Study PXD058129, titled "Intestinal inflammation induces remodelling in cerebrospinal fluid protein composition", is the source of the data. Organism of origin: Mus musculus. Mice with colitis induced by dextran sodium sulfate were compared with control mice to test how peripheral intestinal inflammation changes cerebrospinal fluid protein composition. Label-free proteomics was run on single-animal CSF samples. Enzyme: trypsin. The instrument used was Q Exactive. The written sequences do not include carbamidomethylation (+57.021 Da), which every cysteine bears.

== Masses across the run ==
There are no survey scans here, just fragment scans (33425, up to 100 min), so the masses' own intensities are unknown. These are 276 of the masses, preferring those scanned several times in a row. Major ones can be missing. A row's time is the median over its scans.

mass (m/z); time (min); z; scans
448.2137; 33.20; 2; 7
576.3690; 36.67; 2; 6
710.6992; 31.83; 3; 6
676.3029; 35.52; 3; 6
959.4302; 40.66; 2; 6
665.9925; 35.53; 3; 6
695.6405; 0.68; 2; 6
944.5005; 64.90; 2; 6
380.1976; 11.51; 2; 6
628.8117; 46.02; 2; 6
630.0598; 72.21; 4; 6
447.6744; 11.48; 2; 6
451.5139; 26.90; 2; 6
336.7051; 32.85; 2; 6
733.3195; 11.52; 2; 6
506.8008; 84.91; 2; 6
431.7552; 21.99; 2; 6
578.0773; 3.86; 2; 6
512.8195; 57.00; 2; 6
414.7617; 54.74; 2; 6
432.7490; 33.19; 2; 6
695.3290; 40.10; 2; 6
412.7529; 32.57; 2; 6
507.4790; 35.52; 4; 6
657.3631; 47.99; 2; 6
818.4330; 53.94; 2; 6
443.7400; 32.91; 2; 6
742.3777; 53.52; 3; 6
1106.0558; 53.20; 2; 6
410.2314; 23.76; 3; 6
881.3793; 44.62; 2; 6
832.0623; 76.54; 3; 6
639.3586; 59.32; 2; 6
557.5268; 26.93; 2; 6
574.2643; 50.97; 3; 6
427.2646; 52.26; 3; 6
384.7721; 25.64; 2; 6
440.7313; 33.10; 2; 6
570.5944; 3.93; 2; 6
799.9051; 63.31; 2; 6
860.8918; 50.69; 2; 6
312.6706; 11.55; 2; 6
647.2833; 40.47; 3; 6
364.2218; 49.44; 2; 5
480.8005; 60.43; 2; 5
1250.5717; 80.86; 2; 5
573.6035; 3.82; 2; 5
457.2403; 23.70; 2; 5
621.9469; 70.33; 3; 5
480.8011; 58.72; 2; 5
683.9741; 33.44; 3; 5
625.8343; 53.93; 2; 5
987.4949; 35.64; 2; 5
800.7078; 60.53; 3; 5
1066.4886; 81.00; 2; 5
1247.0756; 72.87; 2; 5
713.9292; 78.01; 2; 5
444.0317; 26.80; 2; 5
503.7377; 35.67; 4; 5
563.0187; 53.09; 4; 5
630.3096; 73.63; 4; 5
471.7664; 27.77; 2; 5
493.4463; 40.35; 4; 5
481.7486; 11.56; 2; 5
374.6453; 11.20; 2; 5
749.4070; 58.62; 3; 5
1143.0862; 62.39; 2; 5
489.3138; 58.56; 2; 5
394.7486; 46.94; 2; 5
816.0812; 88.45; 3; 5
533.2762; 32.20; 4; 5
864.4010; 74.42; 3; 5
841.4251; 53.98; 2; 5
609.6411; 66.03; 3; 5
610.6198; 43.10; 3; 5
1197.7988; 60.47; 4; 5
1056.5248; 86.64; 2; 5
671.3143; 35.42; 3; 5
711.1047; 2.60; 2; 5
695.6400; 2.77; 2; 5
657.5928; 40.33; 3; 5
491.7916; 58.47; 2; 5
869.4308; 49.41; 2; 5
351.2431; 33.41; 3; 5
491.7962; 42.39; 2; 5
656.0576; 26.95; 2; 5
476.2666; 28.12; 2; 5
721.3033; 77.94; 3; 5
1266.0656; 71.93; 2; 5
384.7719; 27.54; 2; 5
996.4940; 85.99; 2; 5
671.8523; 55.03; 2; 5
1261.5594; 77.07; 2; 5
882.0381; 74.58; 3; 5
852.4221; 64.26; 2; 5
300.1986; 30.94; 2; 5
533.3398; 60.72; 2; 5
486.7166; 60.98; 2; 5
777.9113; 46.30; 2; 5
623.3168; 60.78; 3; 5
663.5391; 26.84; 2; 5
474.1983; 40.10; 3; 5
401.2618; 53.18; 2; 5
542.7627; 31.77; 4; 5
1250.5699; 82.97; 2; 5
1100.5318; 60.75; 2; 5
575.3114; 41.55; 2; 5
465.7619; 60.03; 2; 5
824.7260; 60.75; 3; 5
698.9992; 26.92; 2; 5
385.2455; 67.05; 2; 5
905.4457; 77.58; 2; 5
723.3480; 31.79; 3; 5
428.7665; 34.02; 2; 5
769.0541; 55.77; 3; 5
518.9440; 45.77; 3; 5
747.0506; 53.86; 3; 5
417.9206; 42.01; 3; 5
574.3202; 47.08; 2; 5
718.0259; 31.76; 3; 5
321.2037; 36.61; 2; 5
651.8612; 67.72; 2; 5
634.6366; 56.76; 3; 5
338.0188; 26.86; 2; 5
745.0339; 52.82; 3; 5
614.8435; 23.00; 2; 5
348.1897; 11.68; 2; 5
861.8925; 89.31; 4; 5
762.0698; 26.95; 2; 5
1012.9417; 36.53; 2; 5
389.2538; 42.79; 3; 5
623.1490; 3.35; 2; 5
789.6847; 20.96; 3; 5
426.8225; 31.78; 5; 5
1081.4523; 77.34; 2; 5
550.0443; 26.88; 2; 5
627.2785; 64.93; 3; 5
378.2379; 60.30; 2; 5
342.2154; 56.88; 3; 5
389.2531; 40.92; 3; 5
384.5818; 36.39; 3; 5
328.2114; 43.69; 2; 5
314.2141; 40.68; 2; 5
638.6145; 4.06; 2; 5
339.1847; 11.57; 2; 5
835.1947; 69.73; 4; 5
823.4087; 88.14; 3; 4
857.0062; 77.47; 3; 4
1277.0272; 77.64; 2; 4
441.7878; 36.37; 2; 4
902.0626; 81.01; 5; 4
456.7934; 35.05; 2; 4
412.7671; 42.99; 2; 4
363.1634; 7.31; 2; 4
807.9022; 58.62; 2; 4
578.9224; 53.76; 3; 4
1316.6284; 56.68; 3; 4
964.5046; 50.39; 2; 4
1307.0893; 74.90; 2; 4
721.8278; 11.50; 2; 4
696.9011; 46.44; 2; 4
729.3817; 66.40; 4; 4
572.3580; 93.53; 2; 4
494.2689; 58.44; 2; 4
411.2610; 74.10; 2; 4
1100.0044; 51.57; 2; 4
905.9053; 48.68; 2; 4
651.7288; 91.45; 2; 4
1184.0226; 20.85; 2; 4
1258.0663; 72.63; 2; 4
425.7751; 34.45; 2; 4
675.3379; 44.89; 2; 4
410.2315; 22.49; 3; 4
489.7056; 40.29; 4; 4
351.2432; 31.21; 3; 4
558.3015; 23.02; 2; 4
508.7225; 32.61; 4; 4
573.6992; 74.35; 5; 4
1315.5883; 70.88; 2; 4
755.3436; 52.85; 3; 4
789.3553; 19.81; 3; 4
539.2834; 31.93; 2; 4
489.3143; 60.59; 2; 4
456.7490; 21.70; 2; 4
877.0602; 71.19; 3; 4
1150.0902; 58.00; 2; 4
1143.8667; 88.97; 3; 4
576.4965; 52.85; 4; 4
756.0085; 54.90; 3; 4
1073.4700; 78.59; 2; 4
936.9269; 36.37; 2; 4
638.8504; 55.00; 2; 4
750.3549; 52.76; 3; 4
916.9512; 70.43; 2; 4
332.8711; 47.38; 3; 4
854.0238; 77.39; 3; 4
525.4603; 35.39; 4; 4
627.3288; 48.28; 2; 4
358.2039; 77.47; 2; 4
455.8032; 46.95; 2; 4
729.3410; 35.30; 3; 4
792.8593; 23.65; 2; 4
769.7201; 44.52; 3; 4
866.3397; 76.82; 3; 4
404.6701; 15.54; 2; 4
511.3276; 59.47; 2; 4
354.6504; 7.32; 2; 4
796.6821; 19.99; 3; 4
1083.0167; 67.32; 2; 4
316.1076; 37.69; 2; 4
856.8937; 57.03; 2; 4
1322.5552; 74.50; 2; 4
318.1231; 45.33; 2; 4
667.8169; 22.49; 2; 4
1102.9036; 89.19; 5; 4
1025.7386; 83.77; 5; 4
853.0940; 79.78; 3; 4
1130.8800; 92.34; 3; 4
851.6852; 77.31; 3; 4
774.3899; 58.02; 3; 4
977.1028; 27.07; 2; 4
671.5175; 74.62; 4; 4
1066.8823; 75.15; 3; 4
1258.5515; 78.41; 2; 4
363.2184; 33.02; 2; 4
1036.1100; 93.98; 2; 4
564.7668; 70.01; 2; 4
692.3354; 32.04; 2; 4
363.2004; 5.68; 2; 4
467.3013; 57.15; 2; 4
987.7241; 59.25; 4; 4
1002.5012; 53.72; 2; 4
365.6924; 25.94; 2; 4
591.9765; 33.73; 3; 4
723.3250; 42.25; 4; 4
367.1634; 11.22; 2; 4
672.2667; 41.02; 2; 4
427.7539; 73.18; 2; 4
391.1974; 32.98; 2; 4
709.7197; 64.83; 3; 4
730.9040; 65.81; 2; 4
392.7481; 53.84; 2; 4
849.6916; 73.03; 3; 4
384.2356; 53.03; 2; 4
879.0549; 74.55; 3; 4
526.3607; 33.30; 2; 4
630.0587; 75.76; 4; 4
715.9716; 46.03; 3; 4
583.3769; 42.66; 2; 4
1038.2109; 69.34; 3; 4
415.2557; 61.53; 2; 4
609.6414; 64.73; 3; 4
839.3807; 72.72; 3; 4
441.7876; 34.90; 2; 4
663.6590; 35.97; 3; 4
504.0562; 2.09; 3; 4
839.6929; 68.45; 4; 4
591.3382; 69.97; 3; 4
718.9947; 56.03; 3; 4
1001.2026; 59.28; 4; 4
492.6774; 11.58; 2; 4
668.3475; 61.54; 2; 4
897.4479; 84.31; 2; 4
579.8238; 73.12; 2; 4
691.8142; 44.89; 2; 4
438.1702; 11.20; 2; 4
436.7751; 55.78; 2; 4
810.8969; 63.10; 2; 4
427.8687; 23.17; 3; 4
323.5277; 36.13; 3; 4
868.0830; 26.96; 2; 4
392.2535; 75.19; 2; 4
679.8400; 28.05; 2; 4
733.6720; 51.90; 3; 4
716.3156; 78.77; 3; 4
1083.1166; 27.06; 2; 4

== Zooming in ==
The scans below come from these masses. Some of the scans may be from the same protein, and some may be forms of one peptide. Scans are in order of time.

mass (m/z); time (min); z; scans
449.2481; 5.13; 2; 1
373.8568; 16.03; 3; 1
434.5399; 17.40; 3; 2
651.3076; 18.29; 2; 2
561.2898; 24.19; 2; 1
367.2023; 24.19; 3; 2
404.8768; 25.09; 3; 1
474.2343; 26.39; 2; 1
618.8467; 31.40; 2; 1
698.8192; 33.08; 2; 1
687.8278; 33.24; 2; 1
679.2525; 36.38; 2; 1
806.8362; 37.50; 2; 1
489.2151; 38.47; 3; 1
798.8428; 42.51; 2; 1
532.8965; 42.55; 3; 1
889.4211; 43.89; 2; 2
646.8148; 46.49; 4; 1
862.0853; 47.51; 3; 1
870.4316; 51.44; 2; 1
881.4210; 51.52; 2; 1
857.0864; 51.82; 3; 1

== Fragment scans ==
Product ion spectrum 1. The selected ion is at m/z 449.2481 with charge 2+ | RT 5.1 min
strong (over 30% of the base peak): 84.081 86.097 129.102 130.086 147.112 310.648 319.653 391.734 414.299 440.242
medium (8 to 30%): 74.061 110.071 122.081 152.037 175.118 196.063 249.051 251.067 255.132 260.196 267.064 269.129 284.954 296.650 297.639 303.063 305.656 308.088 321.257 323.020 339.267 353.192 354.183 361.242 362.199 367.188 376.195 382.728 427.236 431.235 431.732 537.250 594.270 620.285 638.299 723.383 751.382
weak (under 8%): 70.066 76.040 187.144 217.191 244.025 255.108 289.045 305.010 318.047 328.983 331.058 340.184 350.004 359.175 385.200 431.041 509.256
Ranking:
* DRQHTLK 85%
From: Amyloid-beta precursor protein (App, P12023)
Ion assignments:
74.061	Imm-T
84.081	Imm-K-NH3
86.097	Imm-L/I
110.071	Imm-H
129.102	y1-H2O
130.086	y1-NH3
147.112	y1
255.108	b2-NH3
260.196	y2
269.129	b4++
310.648	b5-H2O++
319.653	b5++
361.242	y3
367.188	b6-H2O++
376.195	b6++
382.728	y6-H2O++
391.734	y6++
440.242	precursor-H2O++
509.256	a4
537.250	b4
620.285	b5-H2O
638.299	b5
723.383	a6
751.382	b6

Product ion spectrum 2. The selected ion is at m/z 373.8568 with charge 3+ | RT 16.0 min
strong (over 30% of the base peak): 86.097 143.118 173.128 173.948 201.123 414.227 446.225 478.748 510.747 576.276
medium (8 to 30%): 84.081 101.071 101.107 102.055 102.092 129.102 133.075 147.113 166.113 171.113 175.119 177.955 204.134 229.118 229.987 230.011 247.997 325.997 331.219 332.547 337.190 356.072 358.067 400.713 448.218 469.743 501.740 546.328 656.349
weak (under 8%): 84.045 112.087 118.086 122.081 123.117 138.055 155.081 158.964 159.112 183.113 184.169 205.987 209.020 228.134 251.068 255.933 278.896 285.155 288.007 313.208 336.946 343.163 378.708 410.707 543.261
Ranking:
* VEAM[Oxidation]LNDRR 99%
From: Amyloid-beta precursor protein (App, P12023) (or a close relative)
Ion assignments:
84.045	Imm-E-H2O
86.097	Imm-L/I
102.055	Imm-E
112.087	Imm-R-NH3
166.113	y2++
175.119	y1
201.123	a2
229.118	b2
313.208	y2-H2O
331.219	y2
337.190	y5++
343.163	internal-LND
378.708	y6-CH4SO++
410.707	y6++
414.227	y7-CH4SO++
446.225	y7++
478.748	y8-CH4SO++
501.740	y8-H2O++
510.747	y8++
543.261	y4-NH3
656.349	y5-NH3

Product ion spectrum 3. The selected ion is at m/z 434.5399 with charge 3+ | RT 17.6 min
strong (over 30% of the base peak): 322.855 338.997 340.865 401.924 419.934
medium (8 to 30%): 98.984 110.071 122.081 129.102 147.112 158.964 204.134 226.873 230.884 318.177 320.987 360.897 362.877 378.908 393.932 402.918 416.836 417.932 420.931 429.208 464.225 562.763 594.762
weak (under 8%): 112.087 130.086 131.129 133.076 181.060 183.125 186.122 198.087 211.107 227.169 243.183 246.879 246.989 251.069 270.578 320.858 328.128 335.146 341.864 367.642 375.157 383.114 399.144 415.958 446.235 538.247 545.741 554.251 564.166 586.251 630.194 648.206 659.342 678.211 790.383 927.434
Ranking:
* LNM[Oxidation]HMNVQNGK 99%
From: Amyloid-beta precursor protein (App, P12023)
Ion assignments:
110.071	Imm-H
129.102	y1-H2O
130.086	y1-NH3
147.112	y1
186.122	y2-H2O
204.134	y2
211.107	b2-NH3
318.177	y3
429.208	y4-NH3
446.235	y4
464.225	y8++
562.763	y10-CH4SO++
586.251	y10-NH3++
594.762	y10++
659.342	y6
790.383	y7
927.434	y8

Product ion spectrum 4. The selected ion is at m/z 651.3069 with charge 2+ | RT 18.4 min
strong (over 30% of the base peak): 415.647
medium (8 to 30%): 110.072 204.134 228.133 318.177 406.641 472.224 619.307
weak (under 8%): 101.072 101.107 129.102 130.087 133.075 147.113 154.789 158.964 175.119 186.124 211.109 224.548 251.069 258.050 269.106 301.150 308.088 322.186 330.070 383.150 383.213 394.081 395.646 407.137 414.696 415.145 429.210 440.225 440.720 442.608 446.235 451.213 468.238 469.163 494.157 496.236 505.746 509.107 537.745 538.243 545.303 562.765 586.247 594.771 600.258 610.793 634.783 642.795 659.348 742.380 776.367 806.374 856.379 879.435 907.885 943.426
The same neutral mass as scan 3, at another charge. A modification may sit on another residue here, which would move the fragments between the two sites. Recurring here: that scan's y1, y2, y3, y4, y6 and y10++.
Ranking:
* LNMHM[Oxidation]NVQNGK 99%
From: Amyloid-beta precursor protein (App, P12023)
Ion assignments:
101.072	Imm-Q
101.107	Imm-K
110.072	Imm-H
129.102	y1-H2O
130.087	y1-NH3
147.113	y1
186.124	y2-H2O
204.134	y2
211.109	b2-NH3
228.133	b2
301.150	y3-NH3
318.177	y3
383.150	internal-NMH
429.210	y4-NH3
440.225	y8-CH4SO++
446.235	y4
468.238	a4
472.224	y8++
496.236	b4
505.746	y9-CH4SO++
537.745	y9++
538.243	y9++ M+1
545.303	y5
562.765	y10-CH4SO++
586.247	y10-NH3++
594.771	y10++
619.307	precursor-CH4SO++
642.795	precursor-NH3++
659.348	y6
742.380	y7-CH4SO
806.374	y7
856.379	b7

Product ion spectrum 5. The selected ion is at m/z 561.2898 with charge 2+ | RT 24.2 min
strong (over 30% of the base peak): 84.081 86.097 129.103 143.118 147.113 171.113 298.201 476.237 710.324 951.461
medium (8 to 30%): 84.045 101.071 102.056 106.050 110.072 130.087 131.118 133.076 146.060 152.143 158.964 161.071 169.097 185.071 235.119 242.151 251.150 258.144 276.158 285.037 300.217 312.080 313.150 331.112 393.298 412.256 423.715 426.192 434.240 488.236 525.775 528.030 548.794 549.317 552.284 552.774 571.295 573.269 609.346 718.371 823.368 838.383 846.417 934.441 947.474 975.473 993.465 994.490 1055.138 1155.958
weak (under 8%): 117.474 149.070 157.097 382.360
Ranking: not identified

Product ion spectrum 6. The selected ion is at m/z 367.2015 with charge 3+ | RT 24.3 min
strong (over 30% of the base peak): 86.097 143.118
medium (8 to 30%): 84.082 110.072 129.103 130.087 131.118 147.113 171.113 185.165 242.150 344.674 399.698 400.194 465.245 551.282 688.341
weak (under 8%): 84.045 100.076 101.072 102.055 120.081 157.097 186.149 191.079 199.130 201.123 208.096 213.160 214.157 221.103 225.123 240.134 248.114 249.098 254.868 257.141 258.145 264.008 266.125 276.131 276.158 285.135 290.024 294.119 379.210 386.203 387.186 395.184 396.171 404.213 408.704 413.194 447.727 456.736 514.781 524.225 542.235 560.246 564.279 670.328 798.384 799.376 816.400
Ranking:
* AVIQHFQEK 99%
From: Amyloid-beta precursor protein (App, P12023)
Ion assignments:
84.045	Imm-E-H2O
84.082	Imm-K-NH3
86.097	Imm-L/I
101.072	Imm-Q
102.055	Imm-E
110.072	Imm-H
120.081	Imm-F
129.103	y1-H2O
130.087	y1-NH3
143.118	a2
147.113	y1
171.113	b2
185.165	internal-VI-CO
213.160	internal-VI
214.157	internal-IQ-CO
242.150	internal-IQ
257.141	internal-HF-CO
258.145	y2-H2O
266.125	internal-QH
276.158	y2
285.135	internal-HF
344.674	y5++
379.210	internal-IQH
386.203	y3-H2O
387.186	y3-NH3
399.698	y6-H2O++
400.194	y6-NH3++
404.213	y3
408.704	y6++
413.194	internal-QHF
456.736	y7-NH3++
465.245	y7++
514.781	y8++
542.235	internal-HFQE
551.282	y4
670.328	y5-H2O
688.341	y5
798.384	y6-H2O
799.376	y6-NH3
816.400	y6

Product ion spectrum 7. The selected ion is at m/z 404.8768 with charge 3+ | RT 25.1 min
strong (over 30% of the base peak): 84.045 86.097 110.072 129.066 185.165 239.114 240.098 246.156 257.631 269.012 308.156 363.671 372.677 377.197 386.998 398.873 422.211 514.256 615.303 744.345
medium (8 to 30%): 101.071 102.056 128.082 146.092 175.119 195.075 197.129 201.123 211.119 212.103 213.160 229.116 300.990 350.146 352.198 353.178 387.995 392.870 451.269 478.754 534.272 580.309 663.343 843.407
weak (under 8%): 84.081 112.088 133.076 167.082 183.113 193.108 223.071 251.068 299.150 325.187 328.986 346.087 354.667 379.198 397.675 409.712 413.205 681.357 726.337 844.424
Ranking:
* QQLVETHMAR 99%
From: Amyloid-beta precursor protein (App, P12023)
Ion assignments:
84.045	Imm-E-H2O
86.097	Imm-L/I
101.071	a1
102.056	Imm-E
110.072	Imm-H
112.088	Imm-R-NH3
175.119	y1
185.165	internal-LV-CO
201.123	internal-VE-CO
213.160	internal-LV
229.116	internal-VE
239.114	b2-H2O
240.098	b2-NH3
246.156	y2
257.631	y4++
299.150	y5-H2O++
308.156	y5++
352.198	b3-H2O
353.178	b3-NH3
363.671	y6-H2O++
372.677	y6++
377.197	y3
398.873	precursor-H2O+++
409.712	b7-H2O++
413.205	y7-H2O++
422.211	y7++
451.269	b4-H2O
478.754	y8++
514.256	y4
534.272	y9-NH3++
580.309	b5-H2O
615.303	y5
681.357	b6-H2O
726.337	y6-H2O
744.345	y6
843.407	y7

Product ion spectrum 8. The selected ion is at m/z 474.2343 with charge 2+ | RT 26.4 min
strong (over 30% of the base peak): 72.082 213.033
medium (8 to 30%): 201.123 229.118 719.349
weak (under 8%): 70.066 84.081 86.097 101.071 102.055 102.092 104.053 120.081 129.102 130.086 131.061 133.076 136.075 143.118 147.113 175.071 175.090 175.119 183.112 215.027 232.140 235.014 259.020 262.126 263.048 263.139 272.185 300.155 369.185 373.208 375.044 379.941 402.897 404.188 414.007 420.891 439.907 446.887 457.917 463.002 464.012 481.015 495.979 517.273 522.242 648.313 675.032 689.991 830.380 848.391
Ranking:
* VEAMLNDR 99%
From: Amyloid-beta precursor protein (App, P12023) (or a close relative)
Ion assignments:
72.082	Imm-V
86.097	Imm-L/I
102.055	Imm-E
104.053	Imm-M
175.119	y1
201.123	a2
229.118	b2
300.155	b3
404.188	y3
517.273	y4
648.313	y5
719.349	y6
830.380	y7-H2O
848.391	y7

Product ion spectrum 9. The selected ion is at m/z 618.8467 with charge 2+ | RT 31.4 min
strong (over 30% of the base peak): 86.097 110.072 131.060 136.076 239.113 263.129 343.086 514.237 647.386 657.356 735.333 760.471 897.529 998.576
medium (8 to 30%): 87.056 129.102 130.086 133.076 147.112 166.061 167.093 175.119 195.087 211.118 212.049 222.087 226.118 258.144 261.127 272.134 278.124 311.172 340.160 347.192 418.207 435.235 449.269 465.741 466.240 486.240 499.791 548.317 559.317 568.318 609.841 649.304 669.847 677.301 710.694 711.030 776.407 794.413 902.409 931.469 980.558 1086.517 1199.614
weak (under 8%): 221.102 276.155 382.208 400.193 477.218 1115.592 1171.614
Ranking:
* THTHIVIPYR 99%
From: Amyloid-beta precursor protein (App, P12023)
Ion assignments:
86.097	Imm-L/I
110.072	Imm-H
136.076	Imm-Y
175.119	y1
211.118	a2
221.102	b2-H2O
239.113	b2
340.160	b3
418.207	y3-NH3
435.235	y3
449.269	y7++
477.218	b4
499.791	y8++
548.317	y4
559.317	y9-H2O++
568.318	y9++
609.841	precursor-H2O++
647.386	y5
760.471	y6
897.529	y7
980.558	y8-H2O
998.576	y8

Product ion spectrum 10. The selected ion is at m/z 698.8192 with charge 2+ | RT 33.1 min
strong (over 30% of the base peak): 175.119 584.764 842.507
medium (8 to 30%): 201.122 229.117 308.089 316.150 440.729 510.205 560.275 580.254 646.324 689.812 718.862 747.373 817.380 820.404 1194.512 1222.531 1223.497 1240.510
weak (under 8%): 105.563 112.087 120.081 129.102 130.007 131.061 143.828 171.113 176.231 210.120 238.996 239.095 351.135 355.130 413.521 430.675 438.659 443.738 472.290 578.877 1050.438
Ranking:
* VESLEQEAANER with a sodium ion in place of a proton (+21.982 Da) (unlocalised) 25%
From: Amyloid-beta precursor protein (App, P12023), if the peptide is right
Ion assignments:
112.087	Imm-R-NH3
175.119	y1
201.122	a2
229.117	b2
316.150	b3
560.275	y5
580.254	b5
584.764	y10++
689.812	precursor-H2O++
817.380	y7
1222.531	b11

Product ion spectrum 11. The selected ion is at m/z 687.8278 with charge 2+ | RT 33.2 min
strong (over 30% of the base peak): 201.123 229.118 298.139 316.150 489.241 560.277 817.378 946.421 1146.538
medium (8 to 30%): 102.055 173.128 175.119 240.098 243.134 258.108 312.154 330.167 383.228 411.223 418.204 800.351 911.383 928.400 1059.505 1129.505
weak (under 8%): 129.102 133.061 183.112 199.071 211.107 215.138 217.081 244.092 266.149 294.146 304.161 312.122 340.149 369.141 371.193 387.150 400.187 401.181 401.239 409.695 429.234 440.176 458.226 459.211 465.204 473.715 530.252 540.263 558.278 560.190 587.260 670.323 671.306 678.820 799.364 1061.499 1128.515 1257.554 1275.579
Ranking:
* VESLEQEAANER 99%
From: Amyloid-beta precursor protein (App, P12023)
Ion assignments:
102.055	Imm-E
175.119	y1
199.071	internal-ES-H2O
201.123	a2
211.107	b2-H2O
215.138	internal-LE-CO
217.081	internal-ES
229.118	b2
240.098	internal-EQ-H2O
243.134	internal-LE
244.092	internal-NE
258.108	internal-EQ
298.139	b3-H2O
304.161	y2
312.154	internal-ESL-H2O
316.150	b3
330.167	internal-ESL
369.141	internal-EQE-H2O
371.193	internal-LEQ
387.150	internal-EQE
401.181	y3-NH3
401.239	a4
411.223	b4-H2O
418.204	y3
429.234	b4
458.226	internal-SLEQ
459.211	internal-ESLE
465.204	y8-NH3++
473.715	y8++
489.241	y4
530.252	y9++
540.263	b5-H2O
558.278	b5
560.277	y5
671.306	y6-H2O
678.820	precursor-H2O++
799.364	y7-H2O
800.351	y7-NH3
817.378	y7
946.421	y8
1059.505	y9
1129.505	y10-NH3
1146.538	y10
1275.579	y11

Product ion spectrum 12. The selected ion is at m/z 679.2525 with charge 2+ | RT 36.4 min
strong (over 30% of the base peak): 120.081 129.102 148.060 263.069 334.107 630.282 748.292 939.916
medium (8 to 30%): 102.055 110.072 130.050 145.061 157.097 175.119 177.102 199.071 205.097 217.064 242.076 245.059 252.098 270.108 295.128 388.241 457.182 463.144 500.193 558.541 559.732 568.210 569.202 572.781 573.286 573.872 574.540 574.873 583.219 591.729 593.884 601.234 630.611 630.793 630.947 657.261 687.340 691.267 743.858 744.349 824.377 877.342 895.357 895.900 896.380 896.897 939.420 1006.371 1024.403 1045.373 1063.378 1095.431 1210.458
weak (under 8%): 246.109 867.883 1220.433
Ranking:
* M[Oxidation]DAEFGHDSGFE 99%
From: Amyloid-beta precursor protein (App, P12023)
Ion assignments:
102.055	Imm-E
110.072	Imm-H
120.081	Imm-F
130.050	y1-H2O
145.061	internal-SG
148.060	y1
177.102	internal-FG-CO
199.071	b2-CH4SO
205.097	internal-FG
245.059	b2-H2O
263.069	b2
270.108	b3-CH4SO
295.128	y2
334.107	b3
457.182	internal-FGHD
463.144	b4
691.267	y6
748.292	y7
877.342	y8-H2O
895.357	y8
1024.403	y9
1045.373	b10-H2O
1063.378	b10
1095.431	y10

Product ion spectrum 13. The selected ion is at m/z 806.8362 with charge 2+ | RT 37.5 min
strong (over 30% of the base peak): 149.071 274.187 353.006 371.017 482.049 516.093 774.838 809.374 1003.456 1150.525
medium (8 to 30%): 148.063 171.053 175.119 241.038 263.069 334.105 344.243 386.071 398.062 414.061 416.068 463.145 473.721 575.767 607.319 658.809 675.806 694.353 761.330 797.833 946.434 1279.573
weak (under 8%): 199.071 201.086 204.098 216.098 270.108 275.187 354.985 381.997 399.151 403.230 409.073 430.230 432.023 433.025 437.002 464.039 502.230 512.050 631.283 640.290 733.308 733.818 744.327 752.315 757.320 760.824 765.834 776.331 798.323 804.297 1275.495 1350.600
Compared with scan 12, this peptide measures about 255.17 Da heavier. Shared peaks include that scan's b2, b3 and b4. Moved by the same mass: scan 12's y1 to 403.230 (y3 here), y6 to 946.434 (y8 here), y7 to 1003.456 (y9 here), y8 to 1150.525 (y10 here), y9 to 1279.573 (y11 here).
Ranking:
* M[Oxidation]DAEFGHDSGFEVR 99%
From: Amyloid-beta precursor protein (App, P12023)
Ion assignments:
175.119	y1
199.071	b2-CH4SO
263.069	b2
270.108	b3-CH4SO
274.187	y2
334.105	b3
399.151	b4-CH4SO
403.230	y3
463.145	b4
473.721	y8++
502.230	y9++
575.767	y10++
607.319	y5
631.283	y11-H2O++
640.290	y11++
675.806	y12++
694.353	y6
774.838	precursor-CH4SO++
797.833	precursor-H2O++
798.323	precursor-NH3++
804.297	b7
809.374	y7
946.434	y8
1003.456	y9
1150.525	y10
1275.495	b12-CH4SO
1279.573	y11
1350.600	y12

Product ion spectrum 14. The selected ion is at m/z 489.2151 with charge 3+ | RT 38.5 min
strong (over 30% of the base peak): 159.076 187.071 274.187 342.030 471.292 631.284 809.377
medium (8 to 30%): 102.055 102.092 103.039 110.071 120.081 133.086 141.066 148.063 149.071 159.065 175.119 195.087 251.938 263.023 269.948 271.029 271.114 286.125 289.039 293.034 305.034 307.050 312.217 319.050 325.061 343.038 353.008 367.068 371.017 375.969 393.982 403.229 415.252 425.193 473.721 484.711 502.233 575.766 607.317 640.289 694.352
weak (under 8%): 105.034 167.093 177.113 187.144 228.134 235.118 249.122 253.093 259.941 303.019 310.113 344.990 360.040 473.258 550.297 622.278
Compared with scan 13, this peptide measures about 147.03 Da lighter. Recurring here: scan 13's y3, y5, y6, y7, y8++, y9++, y10++ and y11++. Shifted by that mass: that scan's b3 to 187.071 (b2 here).
Ranking:
* DAEFGHDSGFEVR 99%
From: Amyloid-beta precursor protein (App, P12023)
Ion assignments:
102.055	Imm-E
110.071	Imm-H
120.081	Imm-F
159.076	a2
167.093	internal-GH-CO
175.119	y1
187.071	b2
195.087	internal-GH
253.093	internal-HD
274.187	y2
310.113	internal-GHD
403.229	y3
473.721	y8++
502.233	y9++
550.297	y4
575.766	y10++
607.317	y5
631.284	y11-H2O++
640.289	y11++
694.352	y6
809.377	y7

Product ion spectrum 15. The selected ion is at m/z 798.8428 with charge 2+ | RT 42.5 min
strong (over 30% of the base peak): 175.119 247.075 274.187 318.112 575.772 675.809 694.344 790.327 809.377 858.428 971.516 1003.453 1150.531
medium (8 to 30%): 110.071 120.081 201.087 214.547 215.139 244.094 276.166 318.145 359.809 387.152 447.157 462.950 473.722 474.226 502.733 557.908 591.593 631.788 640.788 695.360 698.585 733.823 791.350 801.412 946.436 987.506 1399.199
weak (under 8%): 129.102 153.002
Against scan 13, the neutral mass is about 15.99 Da lighter. The peaks in common include scan 13's y6, y7, y8, y8++, y9, y10, y10++ and y12++. Shifted by that mass: that scan's b2 to 247.075, b3 to 318.112, b4 to 447.157.
Ranking:
* MDAEFGHDSGFEVR 99%
From: Amyloid-beta precursor protein (App, P12023)
Ion assignments:
110.071	Imm-H
120.081	Imm-F
175.119	y1
201.087	internal-AE
247.075	b2
274.187	y2
318.112	b3
447.157	b4
473.722	y8++
474.226	y8++ M+1
575.772	y10++
675.809	y12++
694.344	y6
790.327	precursor-NH3++
809.377	y7
946.436	y8
1003.453	y9
1150.531	y10

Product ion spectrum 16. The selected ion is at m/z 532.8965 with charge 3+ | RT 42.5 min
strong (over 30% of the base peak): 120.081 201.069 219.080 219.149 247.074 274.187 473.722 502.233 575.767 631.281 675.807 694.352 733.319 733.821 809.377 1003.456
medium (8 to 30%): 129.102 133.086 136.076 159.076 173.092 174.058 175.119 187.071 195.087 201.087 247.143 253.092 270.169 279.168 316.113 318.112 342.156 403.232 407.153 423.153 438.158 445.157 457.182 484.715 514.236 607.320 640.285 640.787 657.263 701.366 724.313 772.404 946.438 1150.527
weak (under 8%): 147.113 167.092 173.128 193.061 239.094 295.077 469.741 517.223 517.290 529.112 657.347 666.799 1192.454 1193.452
The same neutral mass as scan 15, at another charge and at about the same time. The peaks in common include that scan's y6, y7, y8, y8++, y9, y10, y10++ and y12++.
Ranking:
* MDAEFGHDSGFEVR 99%
From: Amyloid-beta precursor protein (App, P12023)
Ion assignments:
120.081	Imm-F
159.076	internal-DA-CO
167.092	internal-GH-CO
173.092	internal-AE-CO
175.119	y1
187.071	internal-DA
195.087	internal-GH
201.087	internal-AE
219.080	a2
247.074	b2
253.092	internal-HD
274.187	y2
316.113	internal-DAE
318.112	b3
342.156	internal-FGH
403.232	y3
407.153	internal-DSGF
457.182	internal-FGHD
473.722	y8++
502.233	y9++
575.767	y10++
607.320	y5
631.281	y11-H2O++
640.285	y11++
640.787	y11++ M+1
666.799	y12-H2O++
675.807	y12++
694.352	y6
724.313	y13-H2O++
733.319	y13++
733.821	y13++ M+1
809.377	y7
946.438	y8
1003.456	y9
1150.527	y10

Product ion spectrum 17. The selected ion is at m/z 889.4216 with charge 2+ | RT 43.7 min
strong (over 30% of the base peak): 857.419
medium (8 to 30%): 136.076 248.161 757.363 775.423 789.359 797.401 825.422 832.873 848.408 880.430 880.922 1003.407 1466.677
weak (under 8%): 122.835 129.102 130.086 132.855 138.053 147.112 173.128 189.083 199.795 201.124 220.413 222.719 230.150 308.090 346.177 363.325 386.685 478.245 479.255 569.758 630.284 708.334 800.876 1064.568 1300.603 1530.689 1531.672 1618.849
Ranking:
* ISYGNDALM[Oxidation]PSLTETK plus a sodium ion in place of a proton (+21.982 Da), site not determined 40%
From: Amyloid-beta precursor protein (App, P12023), if the peptide is right
Ion assignments:
129.102	y1-H2O
130.086	y1-NH3
136.076	Imm-Y
147.112	y1
173.128	a2
201.124	b2
230.150	y2-H2O
248.161	y2
346.177	b3-H2O
478.245	y4
757.363	y14-CH4SO++
775.423	y7
789.359	y14++
800.876	y15-CH4SO++
832.873	y15++
857.419	precursor-CH4SO++
880.430	precursor-H2O++
880.922	precursor-NH3++
1003.407	b9
1300.603	b12
1466.677	b14-CH4SO
1530.689	b14

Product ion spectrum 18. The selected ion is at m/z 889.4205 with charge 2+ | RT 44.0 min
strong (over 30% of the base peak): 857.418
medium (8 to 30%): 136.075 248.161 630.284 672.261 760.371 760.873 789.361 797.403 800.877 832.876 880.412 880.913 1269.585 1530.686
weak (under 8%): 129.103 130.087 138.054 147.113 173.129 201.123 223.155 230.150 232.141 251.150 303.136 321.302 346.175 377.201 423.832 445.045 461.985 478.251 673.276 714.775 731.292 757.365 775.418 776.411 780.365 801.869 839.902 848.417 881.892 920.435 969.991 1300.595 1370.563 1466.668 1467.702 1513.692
Ranking:
* ISYGNDALM[Oxidation]PSLTETK, carrying a sodium ion in place of a proton (+21.982 Da) at an undetermined site 90%
From: Amyloid-beta precursor protein (App, P12023)
Ion assignments:
129.103	y1-H2O
130.087	y1-NH3
136.075	Imm-Y
147.113	y1
173.129	a2
201.123	b2
230.150	y2-H2O
248.161	y2
346.175	b3-H2O
377.201	y3
478.251	y4
672.261	b6
757.365	y14-CH4SO++
775.418	y7
789.361	y14++
800.877	y15-CH4SO++
832.876	y15++
857.418	precursor-CH4SO++
880.412	precursor-H2O++
880.913	precursor-NH3++
1300.595	b12
1466.668	b14-CH4SO
1530.686	b14

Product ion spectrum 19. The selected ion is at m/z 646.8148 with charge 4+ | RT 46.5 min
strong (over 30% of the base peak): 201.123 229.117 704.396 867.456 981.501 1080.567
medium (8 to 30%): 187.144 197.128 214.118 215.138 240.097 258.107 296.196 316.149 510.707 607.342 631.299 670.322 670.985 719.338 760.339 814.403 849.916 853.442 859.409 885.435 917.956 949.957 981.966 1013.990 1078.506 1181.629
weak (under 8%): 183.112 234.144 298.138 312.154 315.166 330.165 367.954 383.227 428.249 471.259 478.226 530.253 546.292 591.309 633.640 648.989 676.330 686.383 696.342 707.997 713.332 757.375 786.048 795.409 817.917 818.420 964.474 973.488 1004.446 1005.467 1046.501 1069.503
Compared with scan 11, this peptide measures about 1209.59 Da heavier. The peaks in common include that scan's b2 and b3. Shifted by that mass, divided by the ion's charge: scan 11's y8++ to 1078.506 (y18++ here).
Ranking:
* VESLEQEAANERQQLVETHM[Oxidation]AR 99%
From: Amyloid-beta precursor protein (App, P12023)
Ion assignments:
201.123	a2
229.117	b2
298.138	b3-H2O
312.154	internal-ESL-H2O
316.149	b3
330.165	internal-ESL
530.253	y4
631.299	y5
633.640	y16+++
676.330	y17+++
696.342	y6-CH4SO
719.338	y18+++
757.375	y12++
760.339	y6
786.048	y20+++
795.409	y7-CH4SO
814.403	y13++
817.917	y14-CH4SO++
818.420	y14-CH4SO++ M+1
849.916	y14++
853.442	y15-CH4SO++
859.409	y7
885.435	y15++
917.956	y16-CH4SO++
949.957	y16++
1005.467	y17-NH3++
1013.990	y17++
1046.501	y18-CH4SO++
1069.503	y18-H2O++
1078.506	y18++

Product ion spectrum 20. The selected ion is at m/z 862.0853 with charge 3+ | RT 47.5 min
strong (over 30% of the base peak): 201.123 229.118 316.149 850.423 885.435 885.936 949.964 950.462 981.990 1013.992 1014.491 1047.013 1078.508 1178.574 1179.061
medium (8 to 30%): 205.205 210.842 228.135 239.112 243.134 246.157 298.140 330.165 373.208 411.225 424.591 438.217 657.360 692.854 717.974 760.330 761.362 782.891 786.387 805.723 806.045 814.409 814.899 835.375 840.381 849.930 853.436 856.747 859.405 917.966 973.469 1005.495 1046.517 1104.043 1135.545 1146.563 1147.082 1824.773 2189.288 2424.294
Same neutral mass as scan 19, at another charge. The peaks in common include scan 19's y6, y7, y13++, y14++, y15++, y16++, y17++ and y18++.
Ranking:
* VESLEQEAANERQQLVETHM[Oxidation]AR 99%
From: Amyloid-beta precursor protein (App, P12023)
Ion assignments:
201.123	a2
229.118	b2
246.157	y2
298.140	b3-H2O
316.149	b3
330.165	internal-ESL
411.225	b4-H2O
692.854	y11++
760.330	y6
814.409	y13++
849.930	y14++
853.436	y15-CH4SO++
859.405	y7
885.435	y15++
885.936	y15++ M+1
917.966	y16-CH4SO++
949.964	y16++
950.462	y16++ M+1
981.990	y17-CH4SO++
1005.495	y17-NH3++
1013.992	y17++
1014.491	y17++ M+1
1046.517	y18-CH4SO++
1047.013	y18-CH4SO++ M+1
1078.508	y18++
1146.563	y20-CH4SO++
1178.574	y20++

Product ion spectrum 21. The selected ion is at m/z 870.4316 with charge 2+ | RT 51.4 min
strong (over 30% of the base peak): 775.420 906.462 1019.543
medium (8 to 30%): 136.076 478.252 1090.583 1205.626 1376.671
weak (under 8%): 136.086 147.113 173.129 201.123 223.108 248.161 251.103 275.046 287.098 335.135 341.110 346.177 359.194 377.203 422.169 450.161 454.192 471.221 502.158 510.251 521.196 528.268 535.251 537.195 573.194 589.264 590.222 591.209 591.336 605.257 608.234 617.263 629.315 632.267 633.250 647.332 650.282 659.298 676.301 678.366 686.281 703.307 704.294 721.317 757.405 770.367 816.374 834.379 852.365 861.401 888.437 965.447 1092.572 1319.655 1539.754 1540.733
Compared with scan 18, the neutral mass is about 37.98 Da lighter. Recurring here: that scan's b2, y1, y2, y3, y4 and y7. Shifted by that mass, divided by the ion's charge: scan 18's y14++ to 770.367.
Ranking:
* ISYGNDALMPSLTETK 99%
From: Amyloid-beta precursor protein (App, P12023)
Ion assignments:
136.076	Imm-Y
147.113	y1
173.129	a2
201.123	b2
223.108	internal-SY-CO
248.161	y2
251.103	internal-SY
287.098	internal-GND
335.135	internal-YGN
346.177	b3-H2O
359.194	y3-H2O
377.203	y3
422.169	internal-SYGN
450.161	internal-YGND
478.252	y4
528.268	internal-PSLTE
535.251	b5
591.336	y5
629.315	internal-PSLTET
632.267	b6-H2O
633.250	b6-NH3
650.282	b6
678.366	y6
703.307	b7-H2O
704.294	b7-NH3
721.317	b7
757.405	y7-H2O
770.367	y14++
775.420	y7
906.462	y8
965.447	b9
1019.543	y9
1090.583	y10
1319.655	y12
1376.671	y13

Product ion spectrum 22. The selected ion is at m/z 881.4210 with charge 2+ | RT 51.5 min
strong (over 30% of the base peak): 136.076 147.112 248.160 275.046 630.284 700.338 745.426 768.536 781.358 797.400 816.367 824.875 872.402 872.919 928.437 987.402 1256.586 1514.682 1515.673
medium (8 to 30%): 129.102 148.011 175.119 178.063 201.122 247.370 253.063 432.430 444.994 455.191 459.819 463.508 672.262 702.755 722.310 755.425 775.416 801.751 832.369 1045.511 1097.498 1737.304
Ranking:
* ISYGNDALMPSLTETK + a sodium ion in place of a proton (+21.982 Da) (site open) 40%
From: Amyloid-beta precursor protein (App, P12023), if the peptide is right
Ion assignments:
129.102	y1-H2O
136.076	Imm-Y
147.112	y1
201.122	b2
248.160	y2
781.358	y14++
797.400	y7
816.367	y15-NH3++
824.875	y15++
928.437	y8
1514.682	b14
1515.673	b14 M+1

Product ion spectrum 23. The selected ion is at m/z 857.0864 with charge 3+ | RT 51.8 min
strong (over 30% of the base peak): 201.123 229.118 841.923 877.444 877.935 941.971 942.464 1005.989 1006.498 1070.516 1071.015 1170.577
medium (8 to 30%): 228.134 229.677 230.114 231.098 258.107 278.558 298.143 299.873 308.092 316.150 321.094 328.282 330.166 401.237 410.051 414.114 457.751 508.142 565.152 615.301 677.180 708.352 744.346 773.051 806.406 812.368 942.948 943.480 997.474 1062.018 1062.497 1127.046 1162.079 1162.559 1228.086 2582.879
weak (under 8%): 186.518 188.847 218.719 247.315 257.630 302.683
Ranking:
* VESLEQEAANERQQLVETHMAR via the M+1 peak 99%
From: Amyloid-beta precursor protein (App, P12023)
Ion assignments:
201.123	a2
229.118	b2
230.114	internal-EQ-CO
231.098	internal-ET
257.630	y4++
258.107	internal-EQ
298.143	b3-H2O
316.150	b3
330.166	internal-ESL
615.301	y5
744.346	y6
806.406	y13++
841.923	y14++
877.444	y15++
941.971	y16++
997.474	y17-NH3++
1005.989	y17++
1006.498	y17++ M+1
1062.018	y18-NH3++
1070.516	y18++
1071.015	y18++ M+1
1127.046	y19++
1162.079	y20-NH3++
1170.577	y20++

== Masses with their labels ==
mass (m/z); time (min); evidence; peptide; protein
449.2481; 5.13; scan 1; DRQHTLK; App
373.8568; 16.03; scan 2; VEAM[Oxidation]LNDRR; App (or a close relative)
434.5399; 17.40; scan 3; LNM[Oxidation]HMNVQNGK; App
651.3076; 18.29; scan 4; LNMHM[Oxidation]NVQNGK; App
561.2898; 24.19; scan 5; unlabelled; -
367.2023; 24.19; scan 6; AVIQHFQEK; App
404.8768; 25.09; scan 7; QQLVETHMAR; App
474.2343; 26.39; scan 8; VEAMLNDR; App (or a close relative)
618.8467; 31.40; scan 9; THTHIVIPYR; App
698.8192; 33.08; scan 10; VESLEQEAANER, carrying a sodium ion in place of a proton (+21.982 Da) at an undetermined site (only a guess); App, if the peptide is right
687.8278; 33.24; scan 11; VESLEQEAANER; App
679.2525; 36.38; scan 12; M[Oxidation]DAEFGHDSGFE; App
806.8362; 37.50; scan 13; M[Oxidation]DAEFGHDSGFEVR; App
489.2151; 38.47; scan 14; DAEFGHDSGFEVR; App
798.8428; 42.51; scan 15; MDAEFGHDSGFEVR; App
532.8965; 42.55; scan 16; MDAEFGHDSGFEVR; App
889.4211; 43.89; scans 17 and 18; ISYGNDALM[Oxidation]PSLTETK with a sodium ion in place of a proton (+21.982 Da) (unlocalised); App
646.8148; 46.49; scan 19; VESLEQEAANERQQLVETHM[Oxidation]AR; App
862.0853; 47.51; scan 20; VESLEQEAANERQQLVETHM[Oxidation]AR; App
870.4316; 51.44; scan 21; ISYGNDALMPSLTETK; App
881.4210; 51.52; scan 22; ISYGNDALMPSLTETK, carrying a sodium ion in place of a proton (+21.982 Da) at an undetermined site (only a guess); App, if the peptide is right
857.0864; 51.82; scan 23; VESLEQEAANERQQLVETHMAR via the M+1 peak; App

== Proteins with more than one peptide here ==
- Scans 1, 2, 3, 4, 6, 7, 8, 9, 11, 12, 13, 14, 15, 16, 18, 19, 20, 21 and 23: 13 peptides of Amyloid-beta precursor protein (App, P12023). These scans cover residues 41-51, 107-116, 430-469, 504-510, 586-601 and 671-684 of its 770 residues. 2 of the peptides could also come from a close relative. Scans 10, 17 and 22 may belong here too.